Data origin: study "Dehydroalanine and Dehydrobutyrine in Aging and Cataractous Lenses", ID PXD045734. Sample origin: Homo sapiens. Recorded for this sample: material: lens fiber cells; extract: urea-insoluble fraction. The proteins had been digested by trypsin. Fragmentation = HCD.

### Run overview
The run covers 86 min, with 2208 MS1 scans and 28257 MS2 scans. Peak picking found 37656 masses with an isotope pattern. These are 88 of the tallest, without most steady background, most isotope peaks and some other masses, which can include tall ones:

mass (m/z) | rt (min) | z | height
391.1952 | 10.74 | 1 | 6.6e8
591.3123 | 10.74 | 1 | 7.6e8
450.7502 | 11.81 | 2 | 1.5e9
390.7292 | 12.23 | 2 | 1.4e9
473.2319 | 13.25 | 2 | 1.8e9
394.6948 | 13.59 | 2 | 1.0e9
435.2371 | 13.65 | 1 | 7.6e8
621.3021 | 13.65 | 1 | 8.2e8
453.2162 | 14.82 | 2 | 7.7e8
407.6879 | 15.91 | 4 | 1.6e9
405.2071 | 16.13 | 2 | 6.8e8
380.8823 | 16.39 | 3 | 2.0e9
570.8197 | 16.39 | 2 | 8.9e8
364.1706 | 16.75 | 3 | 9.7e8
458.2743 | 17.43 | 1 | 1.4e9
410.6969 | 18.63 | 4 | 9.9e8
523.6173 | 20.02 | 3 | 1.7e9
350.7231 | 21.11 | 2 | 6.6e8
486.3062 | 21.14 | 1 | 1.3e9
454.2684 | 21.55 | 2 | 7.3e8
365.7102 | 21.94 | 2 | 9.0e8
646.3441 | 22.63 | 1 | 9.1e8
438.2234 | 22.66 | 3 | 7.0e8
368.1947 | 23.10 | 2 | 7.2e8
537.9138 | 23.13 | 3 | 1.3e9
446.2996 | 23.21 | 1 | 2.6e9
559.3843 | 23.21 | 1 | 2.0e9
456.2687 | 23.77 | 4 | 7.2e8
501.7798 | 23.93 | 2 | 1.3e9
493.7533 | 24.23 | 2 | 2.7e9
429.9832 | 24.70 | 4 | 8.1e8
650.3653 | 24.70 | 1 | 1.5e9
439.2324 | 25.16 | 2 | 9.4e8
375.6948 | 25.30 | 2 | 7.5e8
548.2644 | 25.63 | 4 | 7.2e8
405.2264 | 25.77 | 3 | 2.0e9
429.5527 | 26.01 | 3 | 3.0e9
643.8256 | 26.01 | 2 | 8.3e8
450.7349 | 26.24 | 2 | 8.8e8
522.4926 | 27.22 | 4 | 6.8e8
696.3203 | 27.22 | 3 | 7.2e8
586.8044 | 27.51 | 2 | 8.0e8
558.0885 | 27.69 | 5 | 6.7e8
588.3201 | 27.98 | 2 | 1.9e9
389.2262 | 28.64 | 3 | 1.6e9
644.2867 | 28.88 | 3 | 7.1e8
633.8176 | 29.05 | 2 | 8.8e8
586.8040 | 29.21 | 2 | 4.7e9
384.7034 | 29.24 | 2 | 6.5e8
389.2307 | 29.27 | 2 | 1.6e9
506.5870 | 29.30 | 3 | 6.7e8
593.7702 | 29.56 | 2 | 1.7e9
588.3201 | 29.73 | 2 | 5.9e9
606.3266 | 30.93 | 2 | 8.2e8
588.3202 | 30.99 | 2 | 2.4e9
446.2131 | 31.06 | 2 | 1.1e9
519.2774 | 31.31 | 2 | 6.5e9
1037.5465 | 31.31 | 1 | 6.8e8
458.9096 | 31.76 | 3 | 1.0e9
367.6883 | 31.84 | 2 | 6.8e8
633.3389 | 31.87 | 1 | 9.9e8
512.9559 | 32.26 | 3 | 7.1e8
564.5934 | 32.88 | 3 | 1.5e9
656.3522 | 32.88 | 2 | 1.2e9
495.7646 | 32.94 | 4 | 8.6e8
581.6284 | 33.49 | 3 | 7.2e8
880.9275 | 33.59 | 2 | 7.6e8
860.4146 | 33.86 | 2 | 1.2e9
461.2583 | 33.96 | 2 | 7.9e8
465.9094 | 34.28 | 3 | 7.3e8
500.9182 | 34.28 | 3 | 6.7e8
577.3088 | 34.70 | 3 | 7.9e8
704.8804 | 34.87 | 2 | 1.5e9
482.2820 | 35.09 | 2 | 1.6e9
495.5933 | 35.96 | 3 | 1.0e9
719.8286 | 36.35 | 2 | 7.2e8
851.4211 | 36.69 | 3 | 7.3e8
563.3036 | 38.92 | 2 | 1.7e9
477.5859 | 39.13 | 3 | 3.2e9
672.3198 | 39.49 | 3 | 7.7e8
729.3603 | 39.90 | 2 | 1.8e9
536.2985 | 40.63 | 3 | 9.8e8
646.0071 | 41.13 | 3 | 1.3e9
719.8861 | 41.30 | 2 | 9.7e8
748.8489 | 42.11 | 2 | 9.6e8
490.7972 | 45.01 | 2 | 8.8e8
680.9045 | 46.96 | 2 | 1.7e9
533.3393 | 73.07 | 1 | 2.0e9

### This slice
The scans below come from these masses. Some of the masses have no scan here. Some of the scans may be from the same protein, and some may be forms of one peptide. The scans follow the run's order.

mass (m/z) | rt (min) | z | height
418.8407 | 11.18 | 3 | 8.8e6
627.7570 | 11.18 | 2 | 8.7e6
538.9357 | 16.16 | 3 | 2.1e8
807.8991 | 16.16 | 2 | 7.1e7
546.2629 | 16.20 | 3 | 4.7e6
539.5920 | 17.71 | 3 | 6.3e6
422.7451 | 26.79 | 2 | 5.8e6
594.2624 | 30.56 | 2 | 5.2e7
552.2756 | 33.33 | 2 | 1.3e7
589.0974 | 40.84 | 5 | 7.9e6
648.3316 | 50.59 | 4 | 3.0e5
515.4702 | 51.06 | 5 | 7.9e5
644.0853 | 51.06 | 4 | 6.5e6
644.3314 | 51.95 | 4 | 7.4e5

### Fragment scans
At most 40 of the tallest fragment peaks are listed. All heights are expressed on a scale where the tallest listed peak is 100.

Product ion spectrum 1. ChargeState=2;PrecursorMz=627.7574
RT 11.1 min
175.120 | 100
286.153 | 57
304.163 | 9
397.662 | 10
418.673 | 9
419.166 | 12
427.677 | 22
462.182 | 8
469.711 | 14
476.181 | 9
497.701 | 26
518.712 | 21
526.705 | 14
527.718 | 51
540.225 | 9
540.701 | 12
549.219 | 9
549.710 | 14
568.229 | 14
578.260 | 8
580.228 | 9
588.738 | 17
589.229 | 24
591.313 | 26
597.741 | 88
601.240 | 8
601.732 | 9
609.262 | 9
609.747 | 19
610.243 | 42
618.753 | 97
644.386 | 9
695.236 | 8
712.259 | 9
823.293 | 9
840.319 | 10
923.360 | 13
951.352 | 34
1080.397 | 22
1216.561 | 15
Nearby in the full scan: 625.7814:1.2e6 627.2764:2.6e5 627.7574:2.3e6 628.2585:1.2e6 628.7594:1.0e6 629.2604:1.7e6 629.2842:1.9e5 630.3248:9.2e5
Fragment assignments: y1 +R at 175.120; y2 +E at 304.163; y8^2+ at 527.718; b6 at 695.236; b7 +Q at 823.293; b8 +Q at 951.352; b9 +E at 1080.397; y2-18 at 286.153; y8-18^2+ at 518.712; a8 at 923.360; prec-18^2+ at 618.753
Top candidate: AEAEQQQQER plus a calcium ion in place of two protons (+37.947 Da), site not determined
Assignment confidence: 0.90

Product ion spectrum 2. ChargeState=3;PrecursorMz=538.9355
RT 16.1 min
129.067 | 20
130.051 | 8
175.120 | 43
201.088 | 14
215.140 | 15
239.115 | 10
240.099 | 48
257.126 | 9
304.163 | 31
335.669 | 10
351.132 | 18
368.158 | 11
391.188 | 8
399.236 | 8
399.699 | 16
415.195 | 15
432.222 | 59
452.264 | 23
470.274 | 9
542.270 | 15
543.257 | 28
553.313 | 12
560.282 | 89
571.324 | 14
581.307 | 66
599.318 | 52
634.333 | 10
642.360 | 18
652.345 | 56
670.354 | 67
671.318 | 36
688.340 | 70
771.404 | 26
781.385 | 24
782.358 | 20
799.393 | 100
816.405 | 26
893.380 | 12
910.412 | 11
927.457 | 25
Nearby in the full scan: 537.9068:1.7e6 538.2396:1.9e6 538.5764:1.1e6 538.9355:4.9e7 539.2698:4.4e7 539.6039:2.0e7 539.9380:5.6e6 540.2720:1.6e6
Fragment assignments: y1 +R at 175.120; y2 +E at 304.163; y3 +Q at 432.222; y4 +Q at 560.282; y5 +Q at 688.340; y6 +Q at 816.405; b3 +EIR at 399.236; b4 +A at 470.274; b5 +E at 599.318; b6 +A at 670.354; b7 +E at 799.393; b8 +Q at 927.457; y3-17 at 415.195; y4-18 at 542.270; y4-17 at 543.257; y5-17 at 671.318; y5-18^2+ at 335.669; y6-18^2+ at 399.699; b4-18 at 452.264; b5-18 at 581.307; b6-18 at 652.345; b7-18 at 781.385; a2 at 215.140; a5 at 571.324; a6 at 642.360; a7 at 771.404; int. AE at 201.088; int. QQ at 257.126
Top candidate: EIRAEAEQQQQER
Assignment confidence: 0.99

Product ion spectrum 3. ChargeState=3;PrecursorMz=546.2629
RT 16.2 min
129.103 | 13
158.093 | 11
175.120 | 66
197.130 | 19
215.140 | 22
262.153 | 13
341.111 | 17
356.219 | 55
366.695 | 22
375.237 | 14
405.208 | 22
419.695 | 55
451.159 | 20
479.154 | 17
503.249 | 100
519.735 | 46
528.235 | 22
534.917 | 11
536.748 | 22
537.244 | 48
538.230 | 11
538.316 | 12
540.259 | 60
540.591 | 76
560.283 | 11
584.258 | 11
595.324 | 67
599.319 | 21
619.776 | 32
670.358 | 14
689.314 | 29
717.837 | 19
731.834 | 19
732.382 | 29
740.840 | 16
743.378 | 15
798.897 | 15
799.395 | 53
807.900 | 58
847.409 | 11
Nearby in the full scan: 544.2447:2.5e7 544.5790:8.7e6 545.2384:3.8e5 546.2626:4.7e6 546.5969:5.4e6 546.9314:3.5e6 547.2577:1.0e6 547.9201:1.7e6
Fragment assignments: -
Top candidate: none found

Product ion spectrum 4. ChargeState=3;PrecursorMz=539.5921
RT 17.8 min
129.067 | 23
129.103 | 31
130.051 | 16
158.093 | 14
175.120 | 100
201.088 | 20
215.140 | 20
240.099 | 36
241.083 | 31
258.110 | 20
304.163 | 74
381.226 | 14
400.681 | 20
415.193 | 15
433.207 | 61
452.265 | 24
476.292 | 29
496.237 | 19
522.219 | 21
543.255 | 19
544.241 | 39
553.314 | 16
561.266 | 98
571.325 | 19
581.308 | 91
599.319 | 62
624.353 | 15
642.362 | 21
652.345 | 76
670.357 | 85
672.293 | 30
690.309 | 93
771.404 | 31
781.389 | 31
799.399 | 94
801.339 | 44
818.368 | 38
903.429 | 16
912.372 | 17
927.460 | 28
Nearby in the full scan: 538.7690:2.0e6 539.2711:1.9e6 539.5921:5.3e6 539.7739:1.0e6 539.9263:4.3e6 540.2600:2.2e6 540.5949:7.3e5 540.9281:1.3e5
Compared with scan 2, the neutral mass is about 1.97 Da heavier. Shared peaks include that scan's b5, b6, b7, b8, y1 and y2. Shifted by that mass: that scan's y5 to 690.309, y6 to 818.368.
Fragment assignments: y1 +R at 175.120; y2 +E at 304.163; y3 +Q[+0.9840] at 433.207; y4 +Q at 561.266; y5 +Q[+0.9840] at 690.309; y6 +Q at 818.368; b5 at 599.319; b6 +A at 670.357; b7 +E at 799.399; b8 +Q at 927.460; y1-17 at 158.093; y3-18 at 415.193; y4-18 at 543.255; y4-17 at 544.241; y5-18 at 672.293; y6-17 at 801.339; y6-18^2+ at 400.681; b3-18 at 381.226; b4-18 at 452.265; b5-18 at 581.308; b6-18 at 652.345; b7-18 at 781.389; a2 at 215.140; a5 at 571.325; a6 at 642.362; a7 at 771.404; int. AE at 201.088; int. EQ-18 at 240.099; int. EQ at 258.110
Top candidate: EIRAEAEQQ[+0.9840]QQ[+0.9840]ER
Assignment confidence: 0.98

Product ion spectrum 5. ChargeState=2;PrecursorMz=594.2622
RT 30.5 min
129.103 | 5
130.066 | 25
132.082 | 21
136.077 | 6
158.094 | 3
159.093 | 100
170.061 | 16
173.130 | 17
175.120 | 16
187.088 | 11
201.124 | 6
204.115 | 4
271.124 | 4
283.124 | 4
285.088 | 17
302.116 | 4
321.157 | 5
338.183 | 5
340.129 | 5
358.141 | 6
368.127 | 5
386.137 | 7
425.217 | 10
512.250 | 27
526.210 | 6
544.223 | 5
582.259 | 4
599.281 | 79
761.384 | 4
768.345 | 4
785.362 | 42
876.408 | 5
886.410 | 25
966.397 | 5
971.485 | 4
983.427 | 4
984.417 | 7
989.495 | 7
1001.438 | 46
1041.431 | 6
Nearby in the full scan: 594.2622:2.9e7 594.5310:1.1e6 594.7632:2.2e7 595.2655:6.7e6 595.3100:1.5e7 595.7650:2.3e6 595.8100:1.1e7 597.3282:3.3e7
Fragment assignments: -
Top candidate: unknown

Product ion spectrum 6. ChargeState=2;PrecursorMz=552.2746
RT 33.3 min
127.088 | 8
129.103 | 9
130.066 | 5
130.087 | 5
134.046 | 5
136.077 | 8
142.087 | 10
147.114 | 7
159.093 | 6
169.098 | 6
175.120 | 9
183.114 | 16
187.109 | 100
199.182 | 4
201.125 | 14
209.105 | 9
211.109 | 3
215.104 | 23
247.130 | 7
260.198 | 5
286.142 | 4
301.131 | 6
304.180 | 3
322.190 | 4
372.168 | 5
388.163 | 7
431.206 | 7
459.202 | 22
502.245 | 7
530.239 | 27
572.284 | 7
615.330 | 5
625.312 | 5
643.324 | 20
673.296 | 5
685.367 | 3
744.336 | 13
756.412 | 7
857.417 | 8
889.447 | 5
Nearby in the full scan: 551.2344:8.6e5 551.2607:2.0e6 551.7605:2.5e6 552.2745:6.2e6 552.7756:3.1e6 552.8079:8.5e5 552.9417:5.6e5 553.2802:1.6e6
Fragment assignments: y1 +D at 134.046; y2 +L at 247.130; y8 at 889.447; b2 +DV at 215.104; b3 +A at 286.142; b6 +SYH at 673.296; b7 +A at 744.336; b8 +L at 857.417; a2 at 187.109; int. HA at 209.105; int. YH at 301.131; int. HAL at 322.190; int. YHA at 372.168; int. SYH at 388.163; int. ASYH at 459.202; imm Y at 136.077
Top candidate: DVASYHALLD
Assignment confidence: 0.99

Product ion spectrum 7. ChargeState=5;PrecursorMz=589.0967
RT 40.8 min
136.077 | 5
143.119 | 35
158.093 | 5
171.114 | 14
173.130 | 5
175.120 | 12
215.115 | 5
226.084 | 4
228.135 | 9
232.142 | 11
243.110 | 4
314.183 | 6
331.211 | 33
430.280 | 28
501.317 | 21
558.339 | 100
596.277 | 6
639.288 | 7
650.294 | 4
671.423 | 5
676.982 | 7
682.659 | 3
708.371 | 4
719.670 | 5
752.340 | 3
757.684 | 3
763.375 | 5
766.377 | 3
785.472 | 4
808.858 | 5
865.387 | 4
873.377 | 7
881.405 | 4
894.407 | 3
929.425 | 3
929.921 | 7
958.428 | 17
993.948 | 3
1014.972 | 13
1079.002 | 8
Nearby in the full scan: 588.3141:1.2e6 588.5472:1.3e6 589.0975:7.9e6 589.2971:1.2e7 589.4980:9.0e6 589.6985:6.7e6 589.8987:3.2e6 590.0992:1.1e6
Fragment assignments: y1 +R at 175.120; y2 +G at 232.142; y3 +V at 331.211; y4 +V at 430.280; y5 +A at 501.317; y6 +G at 558.339; y7 +L at 671.423; y8 +N at 785.472; b2 +GL at 171.114; b7 at 766.377; b8 +D at 881.405; b15^3+ at 596.277; b16^2+ +E at 958.428; b16^3+ at 639.288; b17^2+ +L at 1014.972; b17^3+ at 676.982; b18^2+ +Q at 1079.002; b18^3+ at 719.670; b19^3+ +N at 757.684; y1-17 at 158.093; y2-17 at 215.115; y3-17 at 314.183; a2 at 143.119; int. NL at 228.135; int. QN at 243.110
Top candidate: GLEN[+0.9840]TLHDAKHWHDMELQNLGAVVGR
Assignment confidence: 0.90

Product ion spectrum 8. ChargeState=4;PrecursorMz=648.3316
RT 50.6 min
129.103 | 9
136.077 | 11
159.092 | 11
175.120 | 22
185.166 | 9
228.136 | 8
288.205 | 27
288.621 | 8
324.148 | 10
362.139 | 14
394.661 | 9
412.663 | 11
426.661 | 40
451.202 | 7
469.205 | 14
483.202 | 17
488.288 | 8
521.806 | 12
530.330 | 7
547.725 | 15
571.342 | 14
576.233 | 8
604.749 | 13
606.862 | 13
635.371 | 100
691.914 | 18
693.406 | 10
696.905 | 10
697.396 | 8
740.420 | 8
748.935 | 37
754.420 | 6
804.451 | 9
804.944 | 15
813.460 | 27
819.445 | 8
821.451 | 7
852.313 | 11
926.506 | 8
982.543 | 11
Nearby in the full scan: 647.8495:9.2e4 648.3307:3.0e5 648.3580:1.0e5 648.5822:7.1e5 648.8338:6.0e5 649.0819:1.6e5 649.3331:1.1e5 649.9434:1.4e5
Fragment assignments: y1 +R at 175.120; y2 +L at 288.205; y4 +AE at 488.288; y9^2+ at 521.806; y10^2+ +V at 571.342; y11^2+ +A at 606.862; y12^2+ +G at 635.371; y13^2+ +L at 691.914; y14^2+ +N at 748.935; y15^2+ +Q[+0.9840] at 813.460; b2 +HW at 324.148; b4 +HD at 576.233; b4^2+ at 288.621; b5^2+ +M[+15.9949] at 362.139; b6 +E at 852.313; b6^2+ at 426.661; b7^2+ +L at 483.202; b8^2+ +Q[+0.9840] at 547.725; b9^2+ +N at 604.749; y8-17 at 926.506; y14-17^2+ at 740.420; y15-18^2+ at 804.451; y15-17^2+ at 804.944; int. NL at 228.136; imm W at 159.092
Top candidate: HWHDM[+15.9949]ELQ[+0.9840]NLGAVVGRLEAELR
Assignment confidence: 0.95

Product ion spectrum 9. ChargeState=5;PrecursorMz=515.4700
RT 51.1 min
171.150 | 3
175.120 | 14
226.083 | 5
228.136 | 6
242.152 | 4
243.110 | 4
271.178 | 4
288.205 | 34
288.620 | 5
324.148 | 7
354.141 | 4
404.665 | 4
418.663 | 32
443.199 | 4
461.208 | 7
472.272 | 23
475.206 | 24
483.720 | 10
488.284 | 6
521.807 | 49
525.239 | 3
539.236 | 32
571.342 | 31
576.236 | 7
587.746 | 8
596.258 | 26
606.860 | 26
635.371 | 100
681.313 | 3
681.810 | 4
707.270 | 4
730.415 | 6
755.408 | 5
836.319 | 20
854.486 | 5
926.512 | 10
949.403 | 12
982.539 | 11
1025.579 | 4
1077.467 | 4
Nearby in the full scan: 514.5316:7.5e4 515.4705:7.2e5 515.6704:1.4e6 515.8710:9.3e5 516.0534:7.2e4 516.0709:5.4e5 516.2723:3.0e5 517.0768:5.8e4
Relative to scan 8, the neutral mass is about 16.98 Da lighter. Shared peaks include scan 8's b4^2+, y1, y2, y4, y9^2+, y10^2+, y11^2+ and y12^2+. Moved by the same mass, divided by the ion's charge: that scan's b8^2+ to 539.236, b9^2+ to 596.258.
Fragment assignments: y1 +R at 175.120; y2 +L at 288.205; y4 +AE at 488.284; y6 +LE at 730.415; y8^2+ +GR at 472.272; y9^2+ +V at 521.807; y10^2+ +V at 571.342; y11^2+ +A at 606.860; y12^2+ +G at 635.371; b2 +HW at 324.148; b3 +H at 461.208; b4 +D at 576.236; b4^2+ at 288.620; b5 +M at 707.270; b5^2+ at 354.141; b6 +E at 836.319; b6^2+ at 418.663; b7 +L at 949.403; b7^2+ at 475.206; b8 +Q at 1077.467; b8^2+ at 539.236; b9^2+ +N at 596.258; b11^2+ +LG at 681.313; y2-17 at 271.178; y8-17 at 926.512; y9-17 at 1025.579; b3-18 at 443.199; b9-17^2+ at 587.746; int. NL at 228.136; int. LQ at 242.152; int. QN at 243.110; b11^2+ 13C at 681.810
Top candidate: HWHDMELQNLGAVVGRLEAELR
Assignment confidence: 0.99

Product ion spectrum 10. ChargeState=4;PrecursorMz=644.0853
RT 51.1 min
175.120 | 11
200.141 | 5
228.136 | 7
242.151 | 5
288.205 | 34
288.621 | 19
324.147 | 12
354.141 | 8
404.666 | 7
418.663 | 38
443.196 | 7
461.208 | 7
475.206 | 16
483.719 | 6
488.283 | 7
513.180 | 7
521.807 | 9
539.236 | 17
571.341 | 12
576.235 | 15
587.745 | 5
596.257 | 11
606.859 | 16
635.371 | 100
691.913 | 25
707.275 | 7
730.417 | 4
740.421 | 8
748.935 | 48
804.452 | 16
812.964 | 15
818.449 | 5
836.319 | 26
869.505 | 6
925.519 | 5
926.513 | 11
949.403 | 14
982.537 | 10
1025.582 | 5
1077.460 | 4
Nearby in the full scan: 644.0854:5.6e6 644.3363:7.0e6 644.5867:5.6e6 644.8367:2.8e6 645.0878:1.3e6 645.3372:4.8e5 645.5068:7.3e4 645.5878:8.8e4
The same neutral mass as scan 9, in a different charge state and at about the same time. Recurring here: scan 9's y1, y2, y4, y6, y9^2+, y10^2+, y11^2+ and y12^2+.
Fragment assignments: y1 +R at 175.120; y2 +L at 288.205; y4 +AE at 488.283; y6 +LE at 730.417; y9^2+ +VGR at 521.807; y10^2+ +V at 571.341; y11^2+ +A at 606.859; y12^2+ +G at 635.371; y13^2+ +L at 691.913; y14^2+ +N at 748.935; y15^2+ +Q at 812.964; y16^2+ +L at 869.505; b2 +HW at 324.147; b3 +H at 461.208; b4 +D at 576.235; b4^2+ at 288.621; b5 +M at 707.275; b5^2+ at 354.141; b6 +E at 836.319; b6^2+ at 418.663; b7 +L at 949.403; b7^2+ at 475.206; b8 +Q at 1077.460; b8^2+ at 539.236; b9^2+ +N at 596.257; y8-18 at 925.519; y8-17 at 926.513; y9-17 at 1025.582; y14-17^2+ at 740.421; y15-17^2+ at 804.452; b3-18 at 443.196; b9-17^2+ at 587.745; int. NL-28 at 200.141; int. NL at 228.136; int. LQ at 242.151; int. HDME at 513.180
Top candidate: HWHDMELQNLGAVVGRLEAELR
Assignment confidence: 0.99

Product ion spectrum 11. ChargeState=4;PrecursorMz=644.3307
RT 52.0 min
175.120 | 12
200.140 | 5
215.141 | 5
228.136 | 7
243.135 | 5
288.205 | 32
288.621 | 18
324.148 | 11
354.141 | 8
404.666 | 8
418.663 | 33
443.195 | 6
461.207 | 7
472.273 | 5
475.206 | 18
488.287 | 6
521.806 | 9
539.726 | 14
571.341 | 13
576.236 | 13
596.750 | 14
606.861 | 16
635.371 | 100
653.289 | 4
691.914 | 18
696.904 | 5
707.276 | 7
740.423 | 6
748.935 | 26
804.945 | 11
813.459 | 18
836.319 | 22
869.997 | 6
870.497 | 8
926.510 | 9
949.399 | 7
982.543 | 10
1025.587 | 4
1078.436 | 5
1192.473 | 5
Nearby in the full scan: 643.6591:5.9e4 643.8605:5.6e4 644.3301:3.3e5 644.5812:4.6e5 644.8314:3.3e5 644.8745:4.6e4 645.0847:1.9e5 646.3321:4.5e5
Relative to scan 9, the neutral mass is about 0.98 Da heavier. Recurring here: scan 9's y1, y2, y4, y8^2+, y9^2+, y10^2+, y11^2+ and y12^2+. Shifted by that mass, divided by the ion's charge: scan 9's b8^2+ to 539.726, b9^2+ to 596.750.
Fragment assignments: y1 +R at 175.120; y2 +L at 288.205; y4 +AE at 488.287; y8^2+ at 472.273; y9^2+ +V at 521.806; y10^2+ +V at 571.341; y11^2+ +A at 606.861; y12^2+ +G at 635.371; y13^2+ +L at 691.914; y14^2+ +N at 748.935; y15^2+ +Q[+0.9840] at 813.459; y16^2+ +L at 869.997; b2 +HW at 324.148; b3 +H at 461.207; b4 +D at 576.236; b4^2+ at 288.621; b5 +M at 707.276; b5^2+ at 354.141; b6 +E at 836.319; b6^2+ at 418.663; b7 +L at 949.399; b7^2+ at 475.206; b8^2+ +Q[+0.9840] at 539.726; b9^2+ +N at 596.750; b10^2+ +L at 653.289; y8-17 at 926.510; y9-17 at 1025.587; y14-17^2+ at 740.423; y15-17^2+ at 804.945; b3-18 at 443.195; int. NL-28 at 200.140; int. EL-28 at 215.141; int. NL at 228.136; int. EL at 243.135; y16^2+ 13C at 870.497
Top candidate: HWHDMELQ[+0.9840]NLGAVVGRLEAELR
Assignment confidence: 0.98

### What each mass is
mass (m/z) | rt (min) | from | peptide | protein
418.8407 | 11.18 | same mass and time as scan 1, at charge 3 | AEAEQQQQER + a calcium ion in place of two protons (+37.947 Da) (site open) | BFSP2
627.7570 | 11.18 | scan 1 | AEAEQQQQER and a calcium ion in place of two protons (+37.947 Da), position not fixed by the fragments | BFSP2
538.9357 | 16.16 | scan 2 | EIRAEAEQQQQER | BFSP2
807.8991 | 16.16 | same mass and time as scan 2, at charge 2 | EIRAEAEQQQQER | BFSP2
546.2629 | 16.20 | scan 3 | unknown | -
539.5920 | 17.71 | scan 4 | EIRAEAEQQ[+0.9840]QQ[+0.9840]ER | BFSP2
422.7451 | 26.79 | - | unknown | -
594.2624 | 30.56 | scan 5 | unknown | -
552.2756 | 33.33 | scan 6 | DVASYHALLD | BFSP2
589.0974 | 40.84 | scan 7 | GLEN[+0.9840]TLHDAKHWHDMELQNLGAVVGR | BFSP2
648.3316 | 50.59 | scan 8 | HWHDM[+15.9949]ELQ[+0.9840]NLGAVVGRLEAELR | BFSP2
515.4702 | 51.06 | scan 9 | HWHDMELQNLGAVVGRLEAELR | BFSP2
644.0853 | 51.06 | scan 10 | HWHDMELQNLGAVVGRLEAELR | BFSP2
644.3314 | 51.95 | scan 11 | HWHDMELQ[+0.9840]NLGAVVGRLEAELR | BFSP2

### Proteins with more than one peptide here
- Scans 1, 2, 4, 6, 7, 8, 9, 10 and 11: 5 peptides of Phakinin (BFSP2, Q13515). These scans cover residues 344-388 and 401-410 of its 415 residues.